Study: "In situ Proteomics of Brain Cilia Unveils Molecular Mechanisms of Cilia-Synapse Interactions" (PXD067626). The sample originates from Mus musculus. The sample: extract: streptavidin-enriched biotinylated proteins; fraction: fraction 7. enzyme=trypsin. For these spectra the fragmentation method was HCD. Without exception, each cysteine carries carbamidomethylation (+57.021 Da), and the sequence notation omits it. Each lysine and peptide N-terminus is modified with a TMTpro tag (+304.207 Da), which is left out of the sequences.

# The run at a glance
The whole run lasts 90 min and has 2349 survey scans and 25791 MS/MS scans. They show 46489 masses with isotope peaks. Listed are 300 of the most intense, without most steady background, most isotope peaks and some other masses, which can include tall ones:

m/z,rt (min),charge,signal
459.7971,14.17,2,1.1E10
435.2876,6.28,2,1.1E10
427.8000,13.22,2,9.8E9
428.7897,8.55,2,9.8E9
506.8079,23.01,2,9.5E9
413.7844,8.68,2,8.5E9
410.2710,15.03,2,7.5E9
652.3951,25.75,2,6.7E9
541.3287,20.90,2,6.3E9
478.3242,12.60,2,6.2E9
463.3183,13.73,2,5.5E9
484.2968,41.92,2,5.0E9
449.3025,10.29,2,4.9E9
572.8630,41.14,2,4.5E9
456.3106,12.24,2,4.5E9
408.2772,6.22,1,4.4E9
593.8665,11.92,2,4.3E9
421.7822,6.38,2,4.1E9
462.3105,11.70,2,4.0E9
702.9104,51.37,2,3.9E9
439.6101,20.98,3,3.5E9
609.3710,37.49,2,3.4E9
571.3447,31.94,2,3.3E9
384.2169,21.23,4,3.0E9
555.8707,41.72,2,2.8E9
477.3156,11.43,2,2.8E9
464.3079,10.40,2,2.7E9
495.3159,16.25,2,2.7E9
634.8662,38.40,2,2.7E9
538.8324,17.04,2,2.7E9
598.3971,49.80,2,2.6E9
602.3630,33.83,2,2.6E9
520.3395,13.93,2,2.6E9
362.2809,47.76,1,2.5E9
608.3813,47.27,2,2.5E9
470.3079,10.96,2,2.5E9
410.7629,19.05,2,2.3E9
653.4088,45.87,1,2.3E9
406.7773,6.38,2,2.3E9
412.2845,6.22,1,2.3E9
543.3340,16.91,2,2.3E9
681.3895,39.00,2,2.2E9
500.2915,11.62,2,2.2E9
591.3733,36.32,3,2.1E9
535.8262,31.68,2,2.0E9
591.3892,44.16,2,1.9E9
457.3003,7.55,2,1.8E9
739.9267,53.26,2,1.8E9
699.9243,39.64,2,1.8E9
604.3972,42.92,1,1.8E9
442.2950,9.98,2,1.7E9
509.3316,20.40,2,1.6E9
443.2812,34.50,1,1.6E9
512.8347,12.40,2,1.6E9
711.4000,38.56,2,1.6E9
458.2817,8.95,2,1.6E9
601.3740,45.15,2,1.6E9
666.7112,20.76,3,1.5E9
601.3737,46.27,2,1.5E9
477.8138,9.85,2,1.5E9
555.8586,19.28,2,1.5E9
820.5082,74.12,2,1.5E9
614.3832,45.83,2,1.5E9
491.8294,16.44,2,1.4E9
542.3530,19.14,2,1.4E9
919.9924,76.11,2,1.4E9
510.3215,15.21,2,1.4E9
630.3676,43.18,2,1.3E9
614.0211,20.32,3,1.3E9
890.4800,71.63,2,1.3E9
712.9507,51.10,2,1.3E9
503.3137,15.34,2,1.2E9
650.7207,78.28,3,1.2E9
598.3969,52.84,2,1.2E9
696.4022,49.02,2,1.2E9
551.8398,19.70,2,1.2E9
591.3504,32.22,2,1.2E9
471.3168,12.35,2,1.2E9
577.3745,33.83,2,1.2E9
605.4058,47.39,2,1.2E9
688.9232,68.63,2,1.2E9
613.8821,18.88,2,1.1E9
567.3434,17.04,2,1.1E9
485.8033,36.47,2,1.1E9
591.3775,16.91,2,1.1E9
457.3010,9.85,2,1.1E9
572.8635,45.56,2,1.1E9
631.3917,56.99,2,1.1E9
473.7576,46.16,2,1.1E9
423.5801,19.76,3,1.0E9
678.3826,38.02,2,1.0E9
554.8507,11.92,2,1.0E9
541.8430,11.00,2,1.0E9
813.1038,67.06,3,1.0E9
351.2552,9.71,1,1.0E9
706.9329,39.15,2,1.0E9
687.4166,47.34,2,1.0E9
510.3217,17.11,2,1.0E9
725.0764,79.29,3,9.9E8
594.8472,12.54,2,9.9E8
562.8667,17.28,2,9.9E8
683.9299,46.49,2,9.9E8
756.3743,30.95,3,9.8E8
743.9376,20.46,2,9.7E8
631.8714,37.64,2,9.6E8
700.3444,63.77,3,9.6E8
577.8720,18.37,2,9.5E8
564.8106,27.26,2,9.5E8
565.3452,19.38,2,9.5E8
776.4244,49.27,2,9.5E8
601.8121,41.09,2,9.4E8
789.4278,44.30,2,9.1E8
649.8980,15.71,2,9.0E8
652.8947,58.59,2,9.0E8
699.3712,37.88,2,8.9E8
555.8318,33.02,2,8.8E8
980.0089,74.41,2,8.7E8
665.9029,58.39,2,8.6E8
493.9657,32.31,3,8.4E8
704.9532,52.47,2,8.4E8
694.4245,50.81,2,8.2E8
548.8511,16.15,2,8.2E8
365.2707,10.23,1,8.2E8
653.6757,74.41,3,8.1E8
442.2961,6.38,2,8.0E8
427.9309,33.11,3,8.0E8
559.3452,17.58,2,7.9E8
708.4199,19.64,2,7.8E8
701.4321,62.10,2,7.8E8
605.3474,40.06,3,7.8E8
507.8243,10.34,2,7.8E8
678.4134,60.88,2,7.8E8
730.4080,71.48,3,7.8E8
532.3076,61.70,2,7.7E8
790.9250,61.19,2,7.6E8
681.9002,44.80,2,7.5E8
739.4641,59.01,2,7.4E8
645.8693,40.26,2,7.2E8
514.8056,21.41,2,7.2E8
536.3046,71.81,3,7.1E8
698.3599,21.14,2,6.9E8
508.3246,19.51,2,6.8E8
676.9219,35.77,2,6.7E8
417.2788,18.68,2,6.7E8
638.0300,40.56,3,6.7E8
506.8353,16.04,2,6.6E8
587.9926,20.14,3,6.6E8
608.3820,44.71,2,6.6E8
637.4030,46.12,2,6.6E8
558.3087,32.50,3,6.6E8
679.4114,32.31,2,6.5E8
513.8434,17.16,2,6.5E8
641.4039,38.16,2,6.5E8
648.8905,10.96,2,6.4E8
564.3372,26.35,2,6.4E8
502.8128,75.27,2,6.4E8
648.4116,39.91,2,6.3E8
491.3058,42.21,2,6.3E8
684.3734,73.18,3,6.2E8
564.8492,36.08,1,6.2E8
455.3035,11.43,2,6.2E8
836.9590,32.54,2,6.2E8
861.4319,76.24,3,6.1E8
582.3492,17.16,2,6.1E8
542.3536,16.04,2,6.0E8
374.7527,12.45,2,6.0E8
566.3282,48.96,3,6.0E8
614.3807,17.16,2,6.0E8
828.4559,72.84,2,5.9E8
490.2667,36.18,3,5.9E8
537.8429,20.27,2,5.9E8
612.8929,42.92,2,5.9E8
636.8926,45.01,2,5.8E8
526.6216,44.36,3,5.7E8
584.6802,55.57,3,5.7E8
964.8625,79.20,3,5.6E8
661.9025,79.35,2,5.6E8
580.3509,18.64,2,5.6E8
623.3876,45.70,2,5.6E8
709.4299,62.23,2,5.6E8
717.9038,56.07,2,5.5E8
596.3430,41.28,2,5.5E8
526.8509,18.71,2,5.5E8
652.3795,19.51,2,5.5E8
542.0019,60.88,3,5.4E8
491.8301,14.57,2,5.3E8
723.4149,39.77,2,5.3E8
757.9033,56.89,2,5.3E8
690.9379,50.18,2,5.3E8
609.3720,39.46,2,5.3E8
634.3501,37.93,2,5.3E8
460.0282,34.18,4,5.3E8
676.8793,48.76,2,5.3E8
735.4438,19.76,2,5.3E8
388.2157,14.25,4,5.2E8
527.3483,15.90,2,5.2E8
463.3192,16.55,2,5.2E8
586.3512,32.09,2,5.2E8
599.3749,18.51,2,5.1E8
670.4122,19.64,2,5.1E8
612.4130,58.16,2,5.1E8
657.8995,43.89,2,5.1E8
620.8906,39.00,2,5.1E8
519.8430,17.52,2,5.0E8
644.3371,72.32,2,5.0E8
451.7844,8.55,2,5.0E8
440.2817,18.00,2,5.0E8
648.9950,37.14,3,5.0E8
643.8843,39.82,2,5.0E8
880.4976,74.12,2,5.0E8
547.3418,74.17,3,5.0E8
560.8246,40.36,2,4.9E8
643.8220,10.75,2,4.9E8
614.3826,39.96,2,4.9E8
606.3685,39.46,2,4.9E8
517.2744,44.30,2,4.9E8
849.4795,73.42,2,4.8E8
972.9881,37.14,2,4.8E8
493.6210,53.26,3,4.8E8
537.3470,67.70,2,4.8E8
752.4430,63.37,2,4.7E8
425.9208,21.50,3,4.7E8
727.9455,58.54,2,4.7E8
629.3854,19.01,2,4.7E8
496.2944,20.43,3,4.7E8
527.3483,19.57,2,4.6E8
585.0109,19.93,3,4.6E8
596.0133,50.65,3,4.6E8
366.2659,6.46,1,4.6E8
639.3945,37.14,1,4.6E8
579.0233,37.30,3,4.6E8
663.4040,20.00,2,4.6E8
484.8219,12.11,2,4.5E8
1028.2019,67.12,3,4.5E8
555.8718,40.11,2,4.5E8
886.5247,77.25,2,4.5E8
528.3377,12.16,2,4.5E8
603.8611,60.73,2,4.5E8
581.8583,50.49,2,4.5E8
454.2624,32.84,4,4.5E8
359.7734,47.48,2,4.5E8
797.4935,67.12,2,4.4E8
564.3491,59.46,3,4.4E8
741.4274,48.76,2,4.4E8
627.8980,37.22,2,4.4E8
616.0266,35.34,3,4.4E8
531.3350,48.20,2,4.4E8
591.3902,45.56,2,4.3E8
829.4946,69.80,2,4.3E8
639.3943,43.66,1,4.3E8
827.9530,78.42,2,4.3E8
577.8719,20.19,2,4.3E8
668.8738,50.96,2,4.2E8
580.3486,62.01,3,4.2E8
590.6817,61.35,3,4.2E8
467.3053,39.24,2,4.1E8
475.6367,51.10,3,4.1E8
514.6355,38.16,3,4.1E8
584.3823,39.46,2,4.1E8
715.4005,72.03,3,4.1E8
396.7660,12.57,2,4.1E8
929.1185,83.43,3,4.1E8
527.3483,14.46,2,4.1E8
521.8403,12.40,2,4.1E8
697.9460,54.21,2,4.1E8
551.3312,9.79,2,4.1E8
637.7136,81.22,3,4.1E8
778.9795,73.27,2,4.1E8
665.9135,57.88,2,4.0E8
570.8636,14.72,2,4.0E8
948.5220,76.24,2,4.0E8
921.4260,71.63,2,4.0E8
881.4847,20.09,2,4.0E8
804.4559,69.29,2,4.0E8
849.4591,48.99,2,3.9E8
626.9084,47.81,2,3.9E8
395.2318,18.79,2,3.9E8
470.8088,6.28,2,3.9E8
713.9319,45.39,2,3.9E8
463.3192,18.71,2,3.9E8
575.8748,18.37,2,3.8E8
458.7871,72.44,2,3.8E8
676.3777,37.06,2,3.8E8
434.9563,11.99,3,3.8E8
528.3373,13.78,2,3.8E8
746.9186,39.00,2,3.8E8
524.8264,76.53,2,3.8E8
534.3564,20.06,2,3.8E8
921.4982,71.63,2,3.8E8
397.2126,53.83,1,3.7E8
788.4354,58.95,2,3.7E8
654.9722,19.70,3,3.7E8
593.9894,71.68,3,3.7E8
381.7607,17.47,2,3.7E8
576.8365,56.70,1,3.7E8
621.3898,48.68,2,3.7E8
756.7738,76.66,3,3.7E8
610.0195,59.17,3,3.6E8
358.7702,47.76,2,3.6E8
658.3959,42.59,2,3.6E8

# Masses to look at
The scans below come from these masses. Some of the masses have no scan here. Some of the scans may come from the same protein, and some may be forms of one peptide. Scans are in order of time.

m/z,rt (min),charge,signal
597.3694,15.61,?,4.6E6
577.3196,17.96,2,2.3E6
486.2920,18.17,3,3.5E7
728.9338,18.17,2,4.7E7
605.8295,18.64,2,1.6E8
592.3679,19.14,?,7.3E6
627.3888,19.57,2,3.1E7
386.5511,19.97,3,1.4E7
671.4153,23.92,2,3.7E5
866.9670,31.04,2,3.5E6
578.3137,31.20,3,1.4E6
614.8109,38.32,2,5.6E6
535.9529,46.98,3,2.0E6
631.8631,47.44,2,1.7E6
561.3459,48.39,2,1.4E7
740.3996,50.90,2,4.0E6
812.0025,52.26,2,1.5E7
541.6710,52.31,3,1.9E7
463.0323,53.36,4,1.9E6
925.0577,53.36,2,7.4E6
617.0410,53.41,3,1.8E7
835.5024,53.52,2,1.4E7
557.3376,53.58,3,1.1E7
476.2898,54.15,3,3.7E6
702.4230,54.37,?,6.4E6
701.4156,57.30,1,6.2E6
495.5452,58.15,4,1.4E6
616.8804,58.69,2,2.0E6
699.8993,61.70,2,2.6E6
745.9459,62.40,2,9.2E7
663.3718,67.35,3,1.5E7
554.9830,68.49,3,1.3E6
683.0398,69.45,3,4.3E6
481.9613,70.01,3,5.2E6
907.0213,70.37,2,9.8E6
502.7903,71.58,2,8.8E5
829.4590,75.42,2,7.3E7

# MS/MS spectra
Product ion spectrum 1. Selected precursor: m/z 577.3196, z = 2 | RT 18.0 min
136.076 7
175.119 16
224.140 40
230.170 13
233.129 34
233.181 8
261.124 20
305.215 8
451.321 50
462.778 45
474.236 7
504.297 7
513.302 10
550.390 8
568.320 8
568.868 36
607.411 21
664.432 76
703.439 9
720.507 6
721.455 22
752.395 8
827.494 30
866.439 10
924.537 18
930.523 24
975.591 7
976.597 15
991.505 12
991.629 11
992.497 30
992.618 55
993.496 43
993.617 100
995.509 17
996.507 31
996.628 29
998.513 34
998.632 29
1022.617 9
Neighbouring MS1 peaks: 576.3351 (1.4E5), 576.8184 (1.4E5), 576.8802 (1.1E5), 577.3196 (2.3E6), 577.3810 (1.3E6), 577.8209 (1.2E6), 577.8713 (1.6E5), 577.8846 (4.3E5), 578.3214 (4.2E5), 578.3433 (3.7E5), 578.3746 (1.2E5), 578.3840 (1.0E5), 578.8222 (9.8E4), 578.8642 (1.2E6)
Interpretation: SMTQNLR (0.50)
Source protein: Acyl-coenzyme A thioesterase 13 (Acot13, Q9CQR4), if the peptide is right
Annotated peaks: 175.119 -> y1, 866.439 -> b5, 752.395 -> b4, 305.215 -> intact tag, 568.320 -> precursor-H2O 2+

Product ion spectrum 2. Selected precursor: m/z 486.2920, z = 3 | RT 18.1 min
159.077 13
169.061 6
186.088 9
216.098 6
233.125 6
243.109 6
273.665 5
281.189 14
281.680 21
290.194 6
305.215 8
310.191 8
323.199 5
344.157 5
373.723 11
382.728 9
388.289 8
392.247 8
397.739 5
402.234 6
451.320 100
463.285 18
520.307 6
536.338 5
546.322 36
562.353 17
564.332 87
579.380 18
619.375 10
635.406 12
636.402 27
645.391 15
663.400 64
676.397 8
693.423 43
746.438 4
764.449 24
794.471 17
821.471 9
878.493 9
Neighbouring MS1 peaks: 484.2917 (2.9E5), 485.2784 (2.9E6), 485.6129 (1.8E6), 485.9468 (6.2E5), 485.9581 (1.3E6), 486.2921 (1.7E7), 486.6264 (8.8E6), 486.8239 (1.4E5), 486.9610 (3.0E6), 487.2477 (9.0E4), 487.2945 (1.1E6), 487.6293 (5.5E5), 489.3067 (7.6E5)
Interpretation: GTTLSGGQK (0.99)
Source protein: Mitochondrial potassium channel ATP-binding subunit (Abcb8, Q9CXJ4)
Annotated peaks: 451.320 -> y1, 564.332 -> b3, 693.423 -> y4, 546.322 -> b3-H2O, 636.402 -> y3, 764.449 -> b5, 281.680 -> y2-NH3 2+, 463.285 -> b2, 579.380 -> y2, 562.353 -> y2-NH3, 619.375 -> y3-NH3, 821.471 -> b6, 878.493 -> b7, 186.088 -> int. GQ, 305.215 -> intact tag, 310.191 -> y3-NH3 2+, 676.397 -> y4-NH3, 290.194 -> y2 2+, 243.109 -> int. GGQ, 536.338 -> a3, 746.438 -> b5-H2O

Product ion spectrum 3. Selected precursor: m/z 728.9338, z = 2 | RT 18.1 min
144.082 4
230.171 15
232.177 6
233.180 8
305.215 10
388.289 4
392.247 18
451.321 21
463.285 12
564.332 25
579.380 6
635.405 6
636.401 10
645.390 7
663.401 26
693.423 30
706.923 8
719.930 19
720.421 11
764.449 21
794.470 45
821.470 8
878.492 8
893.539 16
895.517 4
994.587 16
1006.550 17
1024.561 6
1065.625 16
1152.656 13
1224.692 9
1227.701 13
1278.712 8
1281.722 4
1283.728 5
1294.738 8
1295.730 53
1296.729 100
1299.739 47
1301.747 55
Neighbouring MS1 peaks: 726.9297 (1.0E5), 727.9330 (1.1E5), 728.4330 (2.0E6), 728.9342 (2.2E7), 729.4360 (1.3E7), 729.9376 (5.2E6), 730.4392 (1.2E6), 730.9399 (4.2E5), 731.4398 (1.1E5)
Same neutral mass as scan 2, in a different charge state and at about the same time. Shared peaks include scan 2's b3, b5, b6, b7, y1, y2, y3 and y4.
Interpretation: GTTLSGGQK (0.99)
Source protein: Mitochondrial potassium channel ATP-binding subunit (Abcb8, Q9CXJ4)
Annotated peaks: 693.423 -> y4, 564.332 -> b3, 764.449 -> b5, 451.321 -> y1, 719.930 -> precursor-H2O 2+, 1006.550 -> b8, 893.539 -> y6, 994.587 -> y7, 463.285 -> b2, 720.421 -> precursor-NH3 2+, 636.401 -> y3, 305.215 -> intact tag, 821.470 -> b6, 878.492 -> b7, 579.380 -> y2

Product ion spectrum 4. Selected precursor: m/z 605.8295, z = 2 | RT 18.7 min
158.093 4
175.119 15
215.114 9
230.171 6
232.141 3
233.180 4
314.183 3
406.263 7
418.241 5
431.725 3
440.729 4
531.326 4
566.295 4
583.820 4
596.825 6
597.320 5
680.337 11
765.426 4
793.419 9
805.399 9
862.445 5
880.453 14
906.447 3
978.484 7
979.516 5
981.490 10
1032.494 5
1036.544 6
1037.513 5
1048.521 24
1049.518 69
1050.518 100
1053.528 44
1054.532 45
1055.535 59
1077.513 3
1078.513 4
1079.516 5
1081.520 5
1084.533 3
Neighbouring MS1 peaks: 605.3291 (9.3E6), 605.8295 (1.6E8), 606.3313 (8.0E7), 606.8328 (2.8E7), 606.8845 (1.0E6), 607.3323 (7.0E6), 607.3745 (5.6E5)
Interpretation: TCNISVGR (0.99)
Source protein: Phytanoyl-CoA hydroxylase-interacting protein-like (Phyhipl, Q8BGT8) (or a close relative)
Annotated peaks: 175.119 -> y1, 880.453 -> b5, 680.337 -> b3, 215.114 -> y2-NH3, 805.399 -> y7, 793.419 -> b4, 406.263 -> b1, 1036.544 -> b7, 596.825 -> precursor-H2O 2+, 979.516 -> b6, 862.445 -> b5-H2O, 418.241 -> y4, 597.320 -> precursor-NH3 2+, 566.295 -> b2, 158.093 -> y1-NH3, 765.426 -> a4, 531.326 -> y5, 232.141 -> y2, 314.183 -> y3-NH3

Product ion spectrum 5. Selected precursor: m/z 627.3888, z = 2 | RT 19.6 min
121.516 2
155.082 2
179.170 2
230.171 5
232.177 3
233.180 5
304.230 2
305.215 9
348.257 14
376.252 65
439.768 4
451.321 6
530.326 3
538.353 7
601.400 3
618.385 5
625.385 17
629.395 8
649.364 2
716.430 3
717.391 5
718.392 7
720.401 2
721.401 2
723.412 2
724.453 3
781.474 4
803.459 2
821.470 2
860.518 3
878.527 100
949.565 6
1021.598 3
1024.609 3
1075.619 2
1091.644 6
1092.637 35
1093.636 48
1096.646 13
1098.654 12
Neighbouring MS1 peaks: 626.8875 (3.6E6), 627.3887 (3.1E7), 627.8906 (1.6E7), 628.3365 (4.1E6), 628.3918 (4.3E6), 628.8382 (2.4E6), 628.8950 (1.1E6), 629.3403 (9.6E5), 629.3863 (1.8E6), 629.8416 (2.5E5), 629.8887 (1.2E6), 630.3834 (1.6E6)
Interpretation: APGVSSK (0.99)
Source protein: Cytoskeleton-associated protein 5 (Ckap5, A2AGT5)
Annotated peaks: 878.527 -> y6, 376.252 -> b1, 625.385 -> y3, 348.257 -> a1, 305.215 -> intact tag, 629.395 -> b4, 538.353 -> y2, 451.321 -> y1, 618.385 -> precursor-H2O 2+, 781.474 -> y5, 439.768 -> y6 2+, 716.430 -> b5, 724.453 -> y4, 530.326 -> b3, 860.518 -> y6-H2O, 601.400 -> a4, 803.459 -> b6, 155.082 -> int. PG

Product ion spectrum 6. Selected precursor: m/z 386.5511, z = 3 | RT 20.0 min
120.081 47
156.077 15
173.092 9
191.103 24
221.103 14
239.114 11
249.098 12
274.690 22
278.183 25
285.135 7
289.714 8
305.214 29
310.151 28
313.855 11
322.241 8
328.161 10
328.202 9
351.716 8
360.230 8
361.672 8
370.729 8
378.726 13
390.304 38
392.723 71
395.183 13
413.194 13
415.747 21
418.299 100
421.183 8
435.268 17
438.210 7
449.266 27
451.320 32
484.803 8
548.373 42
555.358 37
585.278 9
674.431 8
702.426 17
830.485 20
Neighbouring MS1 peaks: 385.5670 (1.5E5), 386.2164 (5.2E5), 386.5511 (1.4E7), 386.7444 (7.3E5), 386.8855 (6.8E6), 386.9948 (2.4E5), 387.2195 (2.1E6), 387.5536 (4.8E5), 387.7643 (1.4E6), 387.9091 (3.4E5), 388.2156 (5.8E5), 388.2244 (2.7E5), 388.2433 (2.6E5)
Interpretation: IHFQHTA (0.95)
Source protein: A-type potassium channel modulatory protein DPP6 (Dpp6, Q9Z218)
Annotated peaks: 418.299 -> b1, 120.081 -> immonium F, 390.304 -> a1, 555.358 -> b2, 305.214 -> intact tag, 310.151 -> y3-H2O, 278.183 -> b2 2+, 191.103 -> y2, 415.747 -> b4 2+, 830.485 -> b4, 702.426 -> b3, 221.103 -> int. HT-H2O, 413.194 -> int. HFQ, 239.114 -> int. HT, 328.161 -> y3, 585.278 -> y5-H2O, 173.092 -> y2-H2O, 361.672 -> y6-H2O 2+, 674.431 -> a3, 351.716 -> b3 2+, 285.135 -> int. HF, 438.210 -> y4-H2O

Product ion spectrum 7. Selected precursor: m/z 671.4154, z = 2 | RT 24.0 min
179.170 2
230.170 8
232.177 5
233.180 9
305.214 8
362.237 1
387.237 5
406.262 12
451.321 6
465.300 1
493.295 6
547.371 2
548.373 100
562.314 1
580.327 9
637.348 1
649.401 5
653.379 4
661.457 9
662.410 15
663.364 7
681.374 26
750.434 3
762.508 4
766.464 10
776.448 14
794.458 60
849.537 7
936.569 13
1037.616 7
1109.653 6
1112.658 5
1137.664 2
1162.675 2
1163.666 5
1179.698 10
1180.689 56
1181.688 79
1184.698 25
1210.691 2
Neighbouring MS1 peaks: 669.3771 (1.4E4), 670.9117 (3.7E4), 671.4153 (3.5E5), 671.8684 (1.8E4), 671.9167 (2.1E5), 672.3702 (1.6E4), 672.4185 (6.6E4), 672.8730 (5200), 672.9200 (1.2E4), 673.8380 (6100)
Interpretation: TSSTLPK (0.98)
Source protein: Cytoskeleton-associated protein 5 (Ckap5, A2AGT5) (or a close relative)
Annotated peaks: 548.373 -> y2, 794.458 -> b5, 681.374 -> b4, 662.410 -> precursor-H2O 2+, 776.448 -> b5-H2O, 936.569 -> y6, 406.262 -> b1, 766.464 -> a5, 580.327 -> b3, 661.457 -> y3, 305.214 -> intact tag, 663.364 -> b4-H2O, 849.537 -> y5, 451.321 -> y1, 493.295 -> b2, 762.508 -> y4, 653.379 -> a4, 465.300 -> a2, 562.314 -> b3-H2O

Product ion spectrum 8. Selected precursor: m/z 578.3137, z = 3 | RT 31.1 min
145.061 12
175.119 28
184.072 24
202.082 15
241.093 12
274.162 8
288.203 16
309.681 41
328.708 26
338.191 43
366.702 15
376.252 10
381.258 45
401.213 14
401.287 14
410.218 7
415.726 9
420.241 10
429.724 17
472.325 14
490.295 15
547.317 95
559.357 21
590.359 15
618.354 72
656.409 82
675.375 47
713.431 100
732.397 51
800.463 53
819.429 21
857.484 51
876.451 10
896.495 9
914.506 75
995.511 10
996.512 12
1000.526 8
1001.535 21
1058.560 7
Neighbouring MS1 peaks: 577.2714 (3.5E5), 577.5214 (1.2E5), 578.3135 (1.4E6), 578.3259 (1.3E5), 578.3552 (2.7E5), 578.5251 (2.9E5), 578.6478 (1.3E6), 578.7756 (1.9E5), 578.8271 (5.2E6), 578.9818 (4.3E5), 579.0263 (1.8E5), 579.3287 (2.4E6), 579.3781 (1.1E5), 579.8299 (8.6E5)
Interpretation: AGGGAGGSGGSGPSAILR (0.99)
Source protein: Voltage-dependent calcium channel gamma-8 subunit (Cacng8, Q8VHW2)
Annotated peaks: 713.431 -> y7, 547.317 -> b4, 656.409 -> y6, 914.506 -> y10, 618.354 -> b5, 800.463 -> y8, 732.397 -> b7, 857.484 -> y9, 675.375 -> b6, 175.119 -> y1, 328.708 -> y6 2+, 184.072 -> int. GGS-H2O, 819.429 -> b8, 1001.535 -> y11, 559.357 -> y5, 288.203 -> y2, 490.295 -> b3, 590.359 -> a5, 202.082 -> int. GGS, 401.287 -> y3, 472.325 -> y4, 145.061 -> int. GS, 376.252 -> b1, 876.451 -> b9, 420.241 -> y9-H2O 2+, 896.495 -> y10-H2O, 1058.560 -> y12

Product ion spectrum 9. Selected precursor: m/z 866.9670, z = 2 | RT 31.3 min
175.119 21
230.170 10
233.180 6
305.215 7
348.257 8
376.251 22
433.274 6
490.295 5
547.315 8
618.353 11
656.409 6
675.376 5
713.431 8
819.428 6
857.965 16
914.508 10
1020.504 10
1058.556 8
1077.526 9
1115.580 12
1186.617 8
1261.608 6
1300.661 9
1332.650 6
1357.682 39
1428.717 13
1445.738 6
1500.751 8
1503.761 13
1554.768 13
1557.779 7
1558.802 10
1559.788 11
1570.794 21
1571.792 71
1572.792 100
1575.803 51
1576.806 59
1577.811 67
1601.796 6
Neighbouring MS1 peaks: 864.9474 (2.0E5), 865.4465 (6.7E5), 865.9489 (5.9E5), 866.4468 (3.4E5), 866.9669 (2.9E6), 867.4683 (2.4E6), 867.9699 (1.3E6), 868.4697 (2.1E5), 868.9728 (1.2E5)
The same neutral mass as scan 8, at another charge and at about the same time. Shared peaks include scan 8's b5, b6, b8, y1, y6, y7, y10 and y12.
Interpretation: AGGGAGGSGGSGPSAILR (0.99)
Source protein: Voltage-dependent calcium channel gamma-8 subunit (Cacng8, Q8VHW2)
Annotated peaks: 1357.682 -> y17, 376.251 -> b1, 175.119 -> y1, 857.965 -> precursor-H2O 2+, 1115.580 -> y13, 618.353 -> b5, 914.508 -> y10, 1020.504 -> b11, 1558.802 -> b17, 1077.526 -> b12, 1300.661 -> y16, 1186.617 -> y14, 348.257 -> a1, 1058.556 -> y12, 713.431 -> y7, 547.315 -> b4, 305.215 -> intact tag, 1445.738 -> b16, 1332.650 -> b15, 433.274 -> b2, 1261.608 -> b14, 656.409 -> y6, 819.428 -> b8, 675.376 -> b6, 490.295 -> b3

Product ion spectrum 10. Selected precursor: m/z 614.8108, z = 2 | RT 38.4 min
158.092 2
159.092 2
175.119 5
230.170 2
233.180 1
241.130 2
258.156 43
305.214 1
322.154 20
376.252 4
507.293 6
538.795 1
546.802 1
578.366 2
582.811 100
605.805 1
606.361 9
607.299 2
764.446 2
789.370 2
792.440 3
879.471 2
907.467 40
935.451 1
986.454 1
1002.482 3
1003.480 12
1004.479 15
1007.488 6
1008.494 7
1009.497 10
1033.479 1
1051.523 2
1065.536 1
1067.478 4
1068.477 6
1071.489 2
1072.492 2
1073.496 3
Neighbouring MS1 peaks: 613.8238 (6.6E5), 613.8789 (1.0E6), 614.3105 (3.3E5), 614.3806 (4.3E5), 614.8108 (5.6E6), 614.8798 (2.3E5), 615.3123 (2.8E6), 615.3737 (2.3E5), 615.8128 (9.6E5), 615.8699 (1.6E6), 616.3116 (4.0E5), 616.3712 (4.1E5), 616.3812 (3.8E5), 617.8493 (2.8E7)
Interpretation: AMVWDM(+15.99)R (0.99)
Source protein: Guanine nucleotide-binding protein subunit beta-5 (Gnb5, P62881)
Annotated peaks: 582.811 -> precursor-CH4SO 2+, 258.156 -> y2-CH4SO, 907.467 -> b5, 322.154 -> y2, 606.361 -> b3, 507.293 -> b2, 175.119 -> y1, 376.252 -> b1, 792.440 -> b4, 764.446 -> a4, 158.092 -> y1-NH3, 578.366 -> a3, 159.092 -> immonium W, 789.370 -> y6-CH4SO, 879.471 -> a5, 605.805 -> precursor-H2O 2+, 305.214 -> intact tag

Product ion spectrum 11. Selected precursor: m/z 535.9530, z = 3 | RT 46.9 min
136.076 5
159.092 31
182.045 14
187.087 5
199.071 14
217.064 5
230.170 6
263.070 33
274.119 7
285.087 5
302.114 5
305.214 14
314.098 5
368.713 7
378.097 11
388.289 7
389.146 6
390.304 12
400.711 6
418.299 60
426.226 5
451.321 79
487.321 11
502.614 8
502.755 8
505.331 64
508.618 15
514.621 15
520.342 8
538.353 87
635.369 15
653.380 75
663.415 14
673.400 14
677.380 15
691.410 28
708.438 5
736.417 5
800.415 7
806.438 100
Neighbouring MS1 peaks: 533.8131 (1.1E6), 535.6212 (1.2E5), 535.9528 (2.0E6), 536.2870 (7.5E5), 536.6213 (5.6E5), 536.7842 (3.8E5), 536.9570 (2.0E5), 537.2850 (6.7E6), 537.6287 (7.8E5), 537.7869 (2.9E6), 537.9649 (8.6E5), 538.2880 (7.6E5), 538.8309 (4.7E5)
Interpretation: ISWDM(+15.99)DSK (0.99)
Source protein: Phytanoyl-CoA hydroxylase-interacting protein-like (Phyhipl, Q8BGT8)
Annotated peaks: 806.438 -> b4, 538.353 -> y2, 451.321 -> y1, 653.380 -> y3, 505.331 -> b2, 418.299 -> b1, 263.070 -> int. DM(+15.99), 159.092 -> immonium W, 691.410 -> b3, 514.621 -> precursor-CH4SO 3+, 635.369 -> y3-H2O, 673.400 -> b3-H2O, 305.214 -> intact tag, 663.415 -> a3, 390.304 -> a1, 378.097 -> int. DM(+15.99)D, 487.321 -> b2-H2O, 520.342 -> y2-H2O, 274.119 -> int. SW, 368.713 -> y4-CH4SO 2+, 800.415 -> y4, 389.146 -> int. SWD, 400.711 -> y4 2+, 736.417 -> y4-CH4SO, 302.114 -> int. WD

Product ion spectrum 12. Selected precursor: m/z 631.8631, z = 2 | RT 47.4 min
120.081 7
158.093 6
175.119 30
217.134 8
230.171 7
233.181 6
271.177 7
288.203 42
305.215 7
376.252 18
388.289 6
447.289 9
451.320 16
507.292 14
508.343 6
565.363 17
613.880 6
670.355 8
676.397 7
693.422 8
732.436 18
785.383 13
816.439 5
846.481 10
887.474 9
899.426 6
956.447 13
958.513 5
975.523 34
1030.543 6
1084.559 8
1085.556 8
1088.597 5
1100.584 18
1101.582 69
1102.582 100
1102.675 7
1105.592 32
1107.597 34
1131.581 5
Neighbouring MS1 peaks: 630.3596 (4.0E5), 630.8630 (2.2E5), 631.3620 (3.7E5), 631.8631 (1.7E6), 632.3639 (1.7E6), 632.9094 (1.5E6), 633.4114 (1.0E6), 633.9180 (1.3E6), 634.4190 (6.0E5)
Interpretation: AAWVNEIR (0.99)
Source protein: Guanine nucleotide exchange factor DBS (Mcf2l, Q64096)
Annotated peaks: 288.203 -> y2, 975.523 -> b6, 175.119 -> y1, 376.252 -> b1, 732.436 -> b4, 846.481 -> b5, 447.289 -> b2, 887.474 -> y7, 305.215 -> intact tag, 271.177 -> y2-NH3, 158.093 -> y1-NH3, 1088.597 -> b7, 816.439 -> y6

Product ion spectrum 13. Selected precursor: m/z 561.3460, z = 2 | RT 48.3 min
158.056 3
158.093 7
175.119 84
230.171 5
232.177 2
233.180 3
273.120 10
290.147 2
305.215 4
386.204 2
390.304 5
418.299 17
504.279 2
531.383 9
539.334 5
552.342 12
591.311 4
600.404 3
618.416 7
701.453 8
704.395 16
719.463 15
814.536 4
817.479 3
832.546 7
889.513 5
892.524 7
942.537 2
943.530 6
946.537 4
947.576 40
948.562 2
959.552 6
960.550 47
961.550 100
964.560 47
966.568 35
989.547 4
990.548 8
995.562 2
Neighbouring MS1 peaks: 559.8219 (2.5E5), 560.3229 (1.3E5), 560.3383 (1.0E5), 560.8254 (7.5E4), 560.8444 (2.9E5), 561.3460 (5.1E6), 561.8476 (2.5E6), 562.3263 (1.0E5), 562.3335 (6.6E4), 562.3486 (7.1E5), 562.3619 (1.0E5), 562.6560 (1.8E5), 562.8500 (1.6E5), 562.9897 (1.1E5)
Interpretation: ILSTIDR (0.99)
Source protein: 26S proteasome regulatory subunit 6B (Psmc4, P54775)
Annotated peaks: 175.119 -> y1, 947.576 -> b6, 418.299 -> b1, 704.395 -> y6, 719.463 -> b4, 552.342 -> precursor-H2O 2+, 273.120 -> y2-NH3, 531.383 -> b2, 701.453 -> b4-H2O, 618.416 -> b3, 158.093 -> y1-NH3, 832.546 -> b5, 390.304 -> a1, 305.215 -> intact tag, 591.311 -> y5, 814.536 -> b5-H2O, 600.404 -> b3-H2O, 386.204 -> y3-NH3, 290.147 -> y2, 504.279 -> y4

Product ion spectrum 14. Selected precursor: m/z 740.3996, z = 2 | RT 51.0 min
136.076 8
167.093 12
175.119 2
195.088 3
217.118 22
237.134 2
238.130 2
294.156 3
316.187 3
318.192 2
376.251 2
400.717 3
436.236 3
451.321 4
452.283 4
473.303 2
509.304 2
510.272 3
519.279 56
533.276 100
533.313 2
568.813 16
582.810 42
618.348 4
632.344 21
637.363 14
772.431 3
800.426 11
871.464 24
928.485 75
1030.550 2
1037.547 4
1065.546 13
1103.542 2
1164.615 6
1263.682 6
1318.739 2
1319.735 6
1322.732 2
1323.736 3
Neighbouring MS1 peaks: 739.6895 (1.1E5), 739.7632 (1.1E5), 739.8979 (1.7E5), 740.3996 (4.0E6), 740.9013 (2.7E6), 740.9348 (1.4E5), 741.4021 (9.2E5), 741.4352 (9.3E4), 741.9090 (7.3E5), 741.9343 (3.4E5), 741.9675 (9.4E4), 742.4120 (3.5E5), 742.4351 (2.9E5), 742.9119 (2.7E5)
Interpretation: FGQYAGHVVPT (0.99)
Source protein: Cytoskeleton-associated protein 5 (Ckap5, A2AGT5)
Annotated peaks: 533.276 -> b7 2+, 928.485 -> b6, 582.810 -> b8 2+, 871.464 -> b5, 217.118 -> y2, 632.344 -> b9 2+, 637.363 -> b3, 1065.546 -> b7, 167.093 -> int. GH-CO, 800.426 -> b4, 136.076 -> immonium Y, 1164.615 -> b8, 1263.682 -> b9, 452.283 -> b1, 1037.547 -> a7, 316.187 -> y3, 294.156 -> int. GHV, 772.431 -> a4, 195.088 -> int. GH, 237.134 -> int. HV, 509.304 -> b2

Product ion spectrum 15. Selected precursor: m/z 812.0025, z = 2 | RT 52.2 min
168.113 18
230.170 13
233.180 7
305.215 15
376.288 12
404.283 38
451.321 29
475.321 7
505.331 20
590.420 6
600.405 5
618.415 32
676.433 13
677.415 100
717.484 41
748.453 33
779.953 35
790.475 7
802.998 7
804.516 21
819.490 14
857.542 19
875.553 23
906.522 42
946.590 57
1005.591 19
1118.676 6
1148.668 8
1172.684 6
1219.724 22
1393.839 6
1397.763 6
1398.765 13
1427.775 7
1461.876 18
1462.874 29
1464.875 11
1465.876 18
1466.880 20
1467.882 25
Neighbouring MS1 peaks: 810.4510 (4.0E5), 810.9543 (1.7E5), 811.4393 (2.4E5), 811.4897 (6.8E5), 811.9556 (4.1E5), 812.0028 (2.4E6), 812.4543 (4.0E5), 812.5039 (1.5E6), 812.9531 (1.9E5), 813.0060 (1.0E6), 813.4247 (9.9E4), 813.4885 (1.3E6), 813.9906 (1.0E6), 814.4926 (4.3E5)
Interpretation: VTLVSAAPEK (0.99)
Source protein: Acyl-coenzyme A thioesterase 13 (Acot13, Q9CQR4)
Annotated peaks: 677.415 -> y3, 946.590 -> b7, 906.522 -> y6, 717.484 -> b4, 404.283 -> b1, 748.453 -> y4, 618.415 -> b3, 451.321 -> y1, 875.553 -> b6, 1219.724 -> y9, 804.516 -> b5, 505.331 -> b2, 1005.591 -> y7, 857.542 -> b6-H2O, 305.215 -> intact tag, 819.490 -> y5, 376.288 -> a1, 802.998 -> precursor-H2O 2+, 1118.676 -> y8, 590.420 -> a3, 1172.684 -> b9, 600.405 -> b3-H2O

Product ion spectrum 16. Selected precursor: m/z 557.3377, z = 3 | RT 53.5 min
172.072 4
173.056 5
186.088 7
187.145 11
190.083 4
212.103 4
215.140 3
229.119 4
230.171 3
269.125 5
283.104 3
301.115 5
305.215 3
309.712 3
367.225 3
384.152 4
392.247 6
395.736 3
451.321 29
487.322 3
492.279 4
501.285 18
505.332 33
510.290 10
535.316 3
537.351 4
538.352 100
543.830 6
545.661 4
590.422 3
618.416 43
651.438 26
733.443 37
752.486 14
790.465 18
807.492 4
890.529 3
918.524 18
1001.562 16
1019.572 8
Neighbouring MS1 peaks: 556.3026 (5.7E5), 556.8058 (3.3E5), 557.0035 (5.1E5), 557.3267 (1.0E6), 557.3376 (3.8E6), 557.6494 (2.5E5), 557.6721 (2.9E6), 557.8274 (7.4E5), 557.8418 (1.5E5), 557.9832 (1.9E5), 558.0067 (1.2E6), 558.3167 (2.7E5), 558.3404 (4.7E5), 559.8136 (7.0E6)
Interpretation: SLIDGQTLSK (0.99)
Source protein: Long-chain-fatty-acid--CoA ligase ACSBG1 (Acsbg1, Q99PU5)
Annotated peaks: 538.352 -> y2, 618.416 -> b3, 733.443 -> b4, 505.332 -> b2, 451.321 -> y1, 651.438 -> y3, 790.465 -> b5, 918.524 -> b6, 1001.562 -> b7-H2O, 752.486 -> y4, 187.145 -> int. TL-CO, 1019.572 -> b7, 186.088 -> int. GQ, 392.247 -> b1, 173.056 -> int. DG, 301.115 -> int. DGQ, 229.119 -> int. ID, 890.529 -> a6, 590.422 -> a3, 305.215 -> intact tag, 215.140 -> int. TL, 487.322 -> b2-H2O

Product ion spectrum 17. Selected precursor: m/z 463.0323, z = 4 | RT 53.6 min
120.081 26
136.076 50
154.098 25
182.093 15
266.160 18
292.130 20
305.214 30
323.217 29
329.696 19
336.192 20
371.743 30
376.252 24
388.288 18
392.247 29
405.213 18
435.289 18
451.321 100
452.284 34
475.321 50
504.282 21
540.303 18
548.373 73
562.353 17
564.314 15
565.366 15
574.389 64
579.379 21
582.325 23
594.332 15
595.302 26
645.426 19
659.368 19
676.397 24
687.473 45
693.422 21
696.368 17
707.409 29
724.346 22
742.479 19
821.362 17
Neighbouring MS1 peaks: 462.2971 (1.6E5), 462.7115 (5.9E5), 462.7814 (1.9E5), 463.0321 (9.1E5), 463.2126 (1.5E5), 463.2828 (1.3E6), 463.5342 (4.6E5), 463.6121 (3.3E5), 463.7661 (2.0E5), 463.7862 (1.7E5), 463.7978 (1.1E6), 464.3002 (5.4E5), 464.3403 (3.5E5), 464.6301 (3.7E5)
Interpretation: AVVIYQEPPPK (0.99)
Source protein: Long-chain-fatty-acid--CoA ligase ACSBG1 (Acsbg1, Q99PU5)
Annotated peaks: 451.321 -> y1, 548.373 -> y2, 574.389 -> b3, 475.321 -> b2, 136.076 -> immonium Y, 687.473 -> b4, 371.743 -> y4 2+, 305.214 -> intact tag, 323.217 -> y3 2+, 376.252 -> b1, 504.282 -> int. VIYQ, 292.130 -> int. YQ, 645.426 -> y3, 742.479 -> y4, 405.213 -> int. IYQ

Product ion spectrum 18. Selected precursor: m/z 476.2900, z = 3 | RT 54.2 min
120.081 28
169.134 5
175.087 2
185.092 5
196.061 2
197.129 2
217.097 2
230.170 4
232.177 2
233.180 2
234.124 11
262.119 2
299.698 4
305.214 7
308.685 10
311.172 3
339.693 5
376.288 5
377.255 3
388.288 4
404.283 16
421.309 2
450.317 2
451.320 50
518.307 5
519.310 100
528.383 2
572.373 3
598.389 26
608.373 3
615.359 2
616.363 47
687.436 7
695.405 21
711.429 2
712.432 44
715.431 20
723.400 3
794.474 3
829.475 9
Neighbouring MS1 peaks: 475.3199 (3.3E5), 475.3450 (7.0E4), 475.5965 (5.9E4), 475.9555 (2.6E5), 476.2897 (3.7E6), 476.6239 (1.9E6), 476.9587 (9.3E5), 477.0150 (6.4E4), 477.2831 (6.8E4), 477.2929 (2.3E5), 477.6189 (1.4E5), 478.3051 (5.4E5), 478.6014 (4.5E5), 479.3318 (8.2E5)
Interpretation: VDPVNFK (0.99)
Source protein: Hemoglobin subunit zeta (Hbz, P06467) (or a close relative)
Annotated peaks: 519.310 -> b2, 451.320 -> y1, 616.363 -> b3, 712.432 -> y3, 120.081 -> immonium F, 598.389 -> y2, 695.405 -> y3-NH3, 715.431 -> b4, 404.283 -> b1, 234.124 -> int. NF-CO, 829.475 -> b5, 687.436 -> a4, 305.214 -> intact tag, 169.134 -> int. PV-CO, 376.288 -> a1, 299.698 -> y2 2+, 794.474 -> y4-NH3, 311.172 -> int. PVN, 262.119 -> int. NF, 197.129 -> int. PV

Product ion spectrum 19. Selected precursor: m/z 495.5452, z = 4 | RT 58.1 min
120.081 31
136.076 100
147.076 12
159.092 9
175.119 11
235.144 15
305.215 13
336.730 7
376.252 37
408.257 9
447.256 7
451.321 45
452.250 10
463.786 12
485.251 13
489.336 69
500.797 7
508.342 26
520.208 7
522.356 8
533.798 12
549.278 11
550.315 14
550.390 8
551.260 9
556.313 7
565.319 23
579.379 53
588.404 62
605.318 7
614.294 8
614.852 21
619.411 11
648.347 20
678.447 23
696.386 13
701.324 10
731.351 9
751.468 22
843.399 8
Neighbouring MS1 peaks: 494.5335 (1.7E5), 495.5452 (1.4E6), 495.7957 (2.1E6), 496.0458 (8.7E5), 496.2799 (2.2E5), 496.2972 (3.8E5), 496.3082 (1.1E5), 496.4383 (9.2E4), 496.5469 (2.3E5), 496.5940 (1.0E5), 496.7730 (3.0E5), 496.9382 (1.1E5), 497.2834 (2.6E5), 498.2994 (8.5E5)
Interpretation: ALVYVENAHVAGK (0.99)
Source protein: Cytoskeleton-associated protein 5 (Ckap5, A2AGT5)
Annotated peaks: 136.076 -> immonium Y, 489.336 -> b2, 588.404 -> b3, 579.379 -> y3, 451.321 -> y1, 376.252 -> b1, 508.342 -> y2, 678.447 -> y4, 565.319 -> y8 2+, 751.468 -> b4, 614.852 -> y9 2+, 696.386 -> y10 2+, 305.215 -> intact tag, 408.257 -> y5 2+, 556.313 -> y8-H2O 2+, 500.797 -> y7 2+

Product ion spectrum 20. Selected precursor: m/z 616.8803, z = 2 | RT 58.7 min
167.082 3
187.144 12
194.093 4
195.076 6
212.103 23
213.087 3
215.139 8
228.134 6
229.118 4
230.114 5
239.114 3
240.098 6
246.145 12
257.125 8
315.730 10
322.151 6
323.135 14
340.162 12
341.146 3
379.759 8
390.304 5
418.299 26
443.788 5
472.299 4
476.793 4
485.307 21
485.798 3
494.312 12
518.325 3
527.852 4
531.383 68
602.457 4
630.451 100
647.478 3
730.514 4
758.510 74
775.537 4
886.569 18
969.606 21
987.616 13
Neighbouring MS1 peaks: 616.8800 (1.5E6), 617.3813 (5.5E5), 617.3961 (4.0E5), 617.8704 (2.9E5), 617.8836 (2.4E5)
Interpretation: ILVQQTLN (0.99)
Source protein: Cytoskeleton-associated protein 5 (Ckap5, A2AGT5)
Annotated peaks: 630.451 -> b3, 758.510 -> b4, 531.383 -> b2, 418.299 -> b1, 212.103 -> int. QT-H2O, 969.606 -> b6-H2O, 886.569 -> b5, 987.616 -> b6, 187.144 -> int. TL-CO, 246.145 -> y2, 215.139 -> int. TL, 257.125 -> int. QQ, 228.134 -> y2-H2O, 390.304 -> a1, 230.114 -> int. QT, 229.118 -> y2-NH3, 602.457 -> a3, 730.514 -> a4

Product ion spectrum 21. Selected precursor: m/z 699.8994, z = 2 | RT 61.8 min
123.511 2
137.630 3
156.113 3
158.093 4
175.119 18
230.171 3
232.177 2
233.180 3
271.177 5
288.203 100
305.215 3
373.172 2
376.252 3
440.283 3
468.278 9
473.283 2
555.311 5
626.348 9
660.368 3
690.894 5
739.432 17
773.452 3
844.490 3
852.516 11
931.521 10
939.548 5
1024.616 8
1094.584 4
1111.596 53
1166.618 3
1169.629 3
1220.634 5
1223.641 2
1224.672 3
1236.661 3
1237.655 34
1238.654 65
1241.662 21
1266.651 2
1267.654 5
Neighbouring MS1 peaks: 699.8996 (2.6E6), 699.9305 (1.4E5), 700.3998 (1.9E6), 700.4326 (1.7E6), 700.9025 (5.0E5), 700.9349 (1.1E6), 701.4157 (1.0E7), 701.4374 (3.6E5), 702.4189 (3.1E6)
Interpretation: YSALLSGDLR (0.99)
Source protein: Long-chain fatty acid transport protein 3 (Slc27a3, O88561)
Annotated peaks: 288.203 -> y2, 1111.596 -> b8, 175.119 -> y1, 739.432 -> b4, 852.516 -> b5, 931.521 -> y9, 468.278 -> b1, 626.348 -> b3, 271.177 -> y2-NH3, 690.894 -> precursor-H2O 2+, 555.311 -> b2, 939.548 -> b6, 158.093 -> y1-NH3, 440.283 -> a1, 844.490 -> y8, 773.452 -> y7, 305.215 -> intact tag, 660.368 -> y6, 1224.672 -> b9, 373.172 -> int. LSGD

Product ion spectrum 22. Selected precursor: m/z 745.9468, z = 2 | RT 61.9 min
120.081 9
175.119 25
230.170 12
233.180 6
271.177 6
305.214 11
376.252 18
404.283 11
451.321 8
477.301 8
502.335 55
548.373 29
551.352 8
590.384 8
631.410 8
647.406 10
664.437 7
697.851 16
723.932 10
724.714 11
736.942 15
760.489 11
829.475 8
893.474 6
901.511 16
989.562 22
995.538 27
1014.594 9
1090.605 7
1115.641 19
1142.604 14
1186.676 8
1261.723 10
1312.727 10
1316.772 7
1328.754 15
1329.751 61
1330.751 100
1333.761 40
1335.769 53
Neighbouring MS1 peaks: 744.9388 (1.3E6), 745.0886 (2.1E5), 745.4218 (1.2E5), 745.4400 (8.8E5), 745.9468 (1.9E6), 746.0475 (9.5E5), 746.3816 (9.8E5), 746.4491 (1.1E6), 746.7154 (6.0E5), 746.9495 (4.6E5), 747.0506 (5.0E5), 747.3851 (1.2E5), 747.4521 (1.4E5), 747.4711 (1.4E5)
Interpretation: ATLGINDTLIR (0.99)
Source protein: Cystathionine gamma-lyase (Cth, Q8VCN5)
Annotated peaks: 502.335 -> y4, 175.119 -> y1, 989.562 -> b7, 1115.641 -> y10, 376.252 -> b1, 901.511 -> y8, 736.942 -> precursor-H2O 2+, 760.489 -> b5, 305.214 -> intact tag, 647.406 -> b4, 1014.594 -> y9, 477.301 -> b2, 590.384 -> b3, 1316.772 -> b10, 1090.605 -> b8, 271.177 -> y2-NH3

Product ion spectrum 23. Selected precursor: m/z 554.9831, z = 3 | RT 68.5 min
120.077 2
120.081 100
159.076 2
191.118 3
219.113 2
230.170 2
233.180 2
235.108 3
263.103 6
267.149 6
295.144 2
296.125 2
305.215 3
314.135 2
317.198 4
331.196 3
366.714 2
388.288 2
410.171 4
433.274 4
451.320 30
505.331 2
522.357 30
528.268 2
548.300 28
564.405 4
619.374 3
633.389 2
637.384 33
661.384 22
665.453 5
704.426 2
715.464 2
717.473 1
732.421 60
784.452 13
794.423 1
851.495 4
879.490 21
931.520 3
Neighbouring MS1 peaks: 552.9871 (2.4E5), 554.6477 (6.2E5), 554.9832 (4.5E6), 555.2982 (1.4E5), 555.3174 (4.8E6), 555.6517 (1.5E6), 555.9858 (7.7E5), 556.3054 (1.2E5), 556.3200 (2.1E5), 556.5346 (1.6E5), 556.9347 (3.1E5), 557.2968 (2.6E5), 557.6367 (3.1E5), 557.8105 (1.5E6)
Interpretation: QDIAFFDAK (0.99)
Source protein: Mitochondrial potassium channel ATP-binding subunit (Abcb8, Q9CXJ4)
Annotated peaks: 120.081 -> immonium F, 732.421 -> b4, 637.384 -> y3, 451.320 -> y1, 522.357 -> y2, 548.300 -> b2, 661.384 -> b3, 879.490 -> b5, 784.452 -> y4, 263.103 -> int. FD, 267.149 -> int. FF-CO, 851.495 -> a5, 410.171 -> int. FFD, 433.274 -> b1, 619.374 -> y3-H2O, 305.215 -> intact tag, 235.108 -> int. FD-CO, 191.118 -> int. AF-CO, 931.520 -> y5, 704.426 -> a4, 505.331 -> y2-NH3, 295.144 -> int. FF, 219.113 -> int. AF, 633.389 -> a3

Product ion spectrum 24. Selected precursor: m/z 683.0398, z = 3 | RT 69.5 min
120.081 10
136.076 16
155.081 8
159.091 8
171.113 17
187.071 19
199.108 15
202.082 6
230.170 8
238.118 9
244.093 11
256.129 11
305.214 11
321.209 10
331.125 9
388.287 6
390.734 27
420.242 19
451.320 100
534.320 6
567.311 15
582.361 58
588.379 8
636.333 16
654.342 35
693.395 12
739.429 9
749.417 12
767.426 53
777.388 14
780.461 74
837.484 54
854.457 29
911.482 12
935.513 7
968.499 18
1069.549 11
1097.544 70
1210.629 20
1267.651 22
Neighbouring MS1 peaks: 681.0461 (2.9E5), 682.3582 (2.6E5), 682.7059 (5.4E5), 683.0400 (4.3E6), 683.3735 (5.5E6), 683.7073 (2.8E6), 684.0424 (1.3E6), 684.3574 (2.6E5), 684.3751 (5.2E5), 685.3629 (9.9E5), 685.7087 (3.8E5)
Interpretation: DFSISGGELGPTMK (0.99)
Source protein: Long-chain-fatty-acid--CoA ligase ACSBG1 (Acsbg1, Q99PU5)
Annotated peaks: 451.320 -> y1, 780.461 -> y4, 1097.544 -> b8, 582.361 -> y2, 837.484 -> y5, 767.426 -> b4, 654.342 -> b3, 854.457 -> b5, 390.734 -> y4 2+, 1267.651 -> b10, 1210.629 -> b9, 187.071 -> int. GE, 420.242 -> b1, 968.499 -> b7, 171.113 -> int. LG, 636.333 -> b3-H2O, 199.108 -> int. PT, 567.311 -> b2, 749.417 -> b4-H2O, 911.482 -> b6, 305.214 -> intact tag, 256.129 -> int. GPT, 1069.549 -> a8, 244.093 -> int. GGE, 120.081 -> immonium F, 331.125 -> int. SGGE, 739.429 -> a4, 238.118 -> int. GPT-H2O, 155.081 -> int. GP, 202.082 -> int. SGG

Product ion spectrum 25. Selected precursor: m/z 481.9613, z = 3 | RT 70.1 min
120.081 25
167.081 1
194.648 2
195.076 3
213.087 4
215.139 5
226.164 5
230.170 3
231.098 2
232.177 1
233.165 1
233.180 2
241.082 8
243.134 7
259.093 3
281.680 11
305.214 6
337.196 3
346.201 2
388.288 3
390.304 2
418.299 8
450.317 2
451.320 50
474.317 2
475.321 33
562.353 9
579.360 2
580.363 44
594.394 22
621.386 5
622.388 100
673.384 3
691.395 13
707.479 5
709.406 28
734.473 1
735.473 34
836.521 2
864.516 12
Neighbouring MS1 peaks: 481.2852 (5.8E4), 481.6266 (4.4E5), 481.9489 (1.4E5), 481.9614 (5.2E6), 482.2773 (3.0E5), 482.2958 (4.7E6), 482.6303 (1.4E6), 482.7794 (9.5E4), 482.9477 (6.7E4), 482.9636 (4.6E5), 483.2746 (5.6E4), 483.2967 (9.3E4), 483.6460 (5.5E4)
Interpretation: LGFLEEK (0.99)
Source protein: A-type potassium channel modulatory protein DPP6 (Dpp6, Q9Z218)
Annotated peaks: 622.388 -> b3, 451.320 -> y1, 580.363 -> y2, 735.473 -> b4, 475.321 -> b2, 709.406 -> y3, 120.081 -> immonium F, 594.394 -> a3, 691.395 -> y3-H2O, 864.516 -> b5, 281.680 -> y2-H2O 2+, 562.353 -> y2-H2O, 418.299 -> b1, 241.082 -> int. EE-H2O, 243.134 -> int. LE, 305.214 -> intact tag, 226.164 -> y1 2+, 707.479 -> a4, 215.139 -> int. LE-CO, 259.093 -> int. EE, 390.304 -> a1, 231.098 -> int. EE-CO, 346.201 -> y3-H2O 2+, 836.521 -> a5

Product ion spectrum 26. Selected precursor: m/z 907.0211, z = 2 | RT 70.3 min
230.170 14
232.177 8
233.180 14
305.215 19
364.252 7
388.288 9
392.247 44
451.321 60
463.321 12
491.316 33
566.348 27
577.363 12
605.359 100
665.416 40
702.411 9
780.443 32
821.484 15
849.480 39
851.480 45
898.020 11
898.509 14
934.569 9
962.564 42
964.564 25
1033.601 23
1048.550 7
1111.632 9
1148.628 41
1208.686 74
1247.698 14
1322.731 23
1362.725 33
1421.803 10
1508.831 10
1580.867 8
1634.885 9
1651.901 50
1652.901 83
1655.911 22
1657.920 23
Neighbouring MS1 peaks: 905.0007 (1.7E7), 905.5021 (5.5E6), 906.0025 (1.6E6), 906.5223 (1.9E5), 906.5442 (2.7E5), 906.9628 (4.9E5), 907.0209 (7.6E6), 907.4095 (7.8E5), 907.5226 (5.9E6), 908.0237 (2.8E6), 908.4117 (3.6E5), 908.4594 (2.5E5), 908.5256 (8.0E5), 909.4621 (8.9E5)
Interpretation: SVNPFLADVDK (0.99)
Source protein: Cytoskeleton-associated protein 5 (Ckap5, A2AGT5)
Annotated peaks: 605.359 -> b3, 1208.686 -> y8, 451.321 -> y1, 851.480 -> y5, 392.247 -> b1, 962.564 -> b6, 1148.628 -> b8, 665.416 -> y3, 849.480 -> b5, 1362.725 -> b10, 491.316 -> b2, 780.443 -> y4, 566.348 -> y2, 964.564 -> y6, 1033.601 -> b7, 1322.731 -> y9, 305.215 -> intact tag, 821.484 -> a5, 898.509 -> precursor-NH3 2+, 1247.698 -> b9, 463.321 -> a2, 577.363 -> a3, 898.020 -> precursor-H2O 2+, 1421.803 -> y10, 1111.632 -> y7, 934.569 -> a6, 702.411 -> b4, 364.252 -> a1

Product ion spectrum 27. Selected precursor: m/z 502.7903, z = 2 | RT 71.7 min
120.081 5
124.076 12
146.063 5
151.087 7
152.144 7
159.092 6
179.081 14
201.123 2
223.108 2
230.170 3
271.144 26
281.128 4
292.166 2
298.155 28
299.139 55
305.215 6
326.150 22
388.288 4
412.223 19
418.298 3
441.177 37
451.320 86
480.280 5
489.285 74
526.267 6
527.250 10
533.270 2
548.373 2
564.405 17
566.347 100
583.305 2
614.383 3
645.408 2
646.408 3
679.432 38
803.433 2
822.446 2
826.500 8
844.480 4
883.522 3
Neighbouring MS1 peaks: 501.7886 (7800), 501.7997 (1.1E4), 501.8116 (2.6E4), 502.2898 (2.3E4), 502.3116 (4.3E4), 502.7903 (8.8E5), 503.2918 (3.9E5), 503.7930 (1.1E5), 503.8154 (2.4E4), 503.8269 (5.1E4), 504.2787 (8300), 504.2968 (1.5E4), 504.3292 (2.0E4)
Interpretation: no confident match

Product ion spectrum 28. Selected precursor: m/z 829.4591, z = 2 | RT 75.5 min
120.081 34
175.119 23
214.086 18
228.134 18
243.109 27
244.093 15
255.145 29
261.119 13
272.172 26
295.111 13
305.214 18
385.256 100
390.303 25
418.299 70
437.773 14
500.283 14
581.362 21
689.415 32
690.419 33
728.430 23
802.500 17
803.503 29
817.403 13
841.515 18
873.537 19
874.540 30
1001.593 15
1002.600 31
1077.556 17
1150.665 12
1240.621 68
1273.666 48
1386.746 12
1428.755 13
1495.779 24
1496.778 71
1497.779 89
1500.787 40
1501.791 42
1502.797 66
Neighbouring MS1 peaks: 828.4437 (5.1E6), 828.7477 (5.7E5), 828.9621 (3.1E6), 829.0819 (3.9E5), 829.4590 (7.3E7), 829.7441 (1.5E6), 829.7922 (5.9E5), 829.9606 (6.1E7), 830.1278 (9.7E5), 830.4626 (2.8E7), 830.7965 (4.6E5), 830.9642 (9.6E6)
Interpretation: IYFLSTEDLPR (0.99)
Source protein: A-type potassium channel modulatory protein DPP6 (Dpp6, Q9Z218)
Annotated peaks: 385.256 -> y3, 418.299 -> b1, 1240.621 -> y10, 1273.666 -> b8, 120.081 -> immonium F, 255.145 -> y2-NH3, 272.172 -> y2, 390.303 -> a1, 728.430 -> b3, 175.119 -> y1, 581.362 -> b2, 841.515 -> b4, 305.214 -> intact tag, 1077.556 -> y9, 500.283 -> y4, 817.403 -> y7, 1386.746 -> b9

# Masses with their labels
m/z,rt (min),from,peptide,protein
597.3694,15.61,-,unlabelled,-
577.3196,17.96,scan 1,SMTQNLR (uncertain),"Acot13, if the peptide is right"
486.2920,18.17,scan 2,GTTLSGGQK,Abcb8
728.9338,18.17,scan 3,GTTLSGGQK,Abcb8
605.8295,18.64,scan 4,TCNISVGR,Phyhipl (or a close relative)
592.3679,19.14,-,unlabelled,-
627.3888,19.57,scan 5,APGVSSK,Ckap5
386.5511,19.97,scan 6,IHFQHTA,Dpp6
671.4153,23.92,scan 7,TSSTLPK,Ckap5 (or a close relative)
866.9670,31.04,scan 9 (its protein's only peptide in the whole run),AGGGAGGSGGSGPSAILR,Cacng8 (rests on one peptide)
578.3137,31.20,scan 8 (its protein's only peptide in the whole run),AGGGAGGSGGSGPSAILR,Cacng8 (rests on one peptide)
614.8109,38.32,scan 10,AMVWDM(+15.99)R,Gnb5
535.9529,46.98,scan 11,ISWDM(+15.99)DSK,Phyhipl
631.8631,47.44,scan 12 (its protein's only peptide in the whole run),AAWVNEIR,Mcf2l (rests on one peptide)
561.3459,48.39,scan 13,ILSTIDR,Psmc4
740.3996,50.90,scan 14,FGQYAGHVVPT,Ckap5
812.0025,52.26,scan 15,VTLVSAAPEK,Acot13
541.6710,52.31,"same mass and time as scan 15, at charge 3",VTLVSAAPEK,Acot13
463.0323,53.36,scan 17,AVVIYQEPPPK,Acsbg1
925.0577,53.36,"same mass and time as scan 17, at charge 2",AVVIYQEPPPK,Acsbg1
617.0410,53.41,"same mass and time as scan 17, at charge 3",AVVIYQEPPPK,Acsbg1
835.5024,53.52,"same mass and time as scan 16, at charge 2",SLIDGQTLSK,Acsbg1
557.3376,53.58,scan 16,SLIDGQTLSK,Acsbg1
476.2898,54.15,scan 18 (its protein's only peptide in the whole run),VDPVNFK,Hbz (or a close relative) (rests on one peptide)
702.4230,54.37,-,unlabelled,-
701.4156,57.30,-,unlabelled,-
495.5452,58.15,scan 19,ALVYVENAHVAGK,Ckap5
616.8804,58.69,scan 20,ILVQQTLN,Ckap5
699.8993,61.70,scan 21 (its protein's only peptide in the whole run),YSALLSGDLR,Slc27a3 (rests on one peptide)
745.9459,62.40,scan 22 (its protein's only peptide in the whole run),ATLGINDTLIR,Cth (rests on one peptide)
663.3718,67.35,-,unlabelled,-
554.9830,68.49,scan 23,QDIAFFDAK,Abcb8
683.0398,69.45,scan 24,DFSISGGELGPTMK,Acsbg1
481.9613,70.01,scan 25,LGFLEEK,Dpp6
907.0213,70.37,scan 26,SVNPFLADVDK,Ckap5
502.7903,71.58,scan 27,unlabelled,-
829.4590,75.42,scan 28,IYFLSTEDLPR,Dpp6

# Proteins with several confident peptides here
- Scans 2, 3 and 23: 2 peptides of Mitochondrial potassium channel ATP-binding subunit (Abcb8, Q9CXJ4). These scans cover residues 220-228 and 591-599 of its 717 residues.
- Scans 4 and 11: 2 peptides of Phytanoyl-CoA hydroxylase-interacting protein-like (Phyhipl, Q8BGT8). These scans cover residues 67-74 and 368-375 of its 375 residues. 1 of the peptides could also come from a close relative.
- Scans 5, 7, 14, 19, 20 and 26: 6 peptides of Cytoskeleton-associated protein 5 (Ckap5, A2AGT5). These scans cover residues 72-84, 355-365, 428-434, 474-484, 915-922 and 1129-1135 of its 2032 residues. 1 of the peptides could also come from a close relative.
- Scans 6, 25 and 28: 3 peptides of A-type potassium channel modulatory protein DPP6 (Dpp6, Q9Z218). These scans cover residues 439-449, 619-625 and 734-740 of its 804 residues.
- Scans 16, 17 and 24: 3 peptides of Long-chain-fatty-acid--CoA ligase ACSBG1 (Acsbg1, Q99PU5). These scans cover residues 42-51, 228-238 and 685-698 of its 721 residues.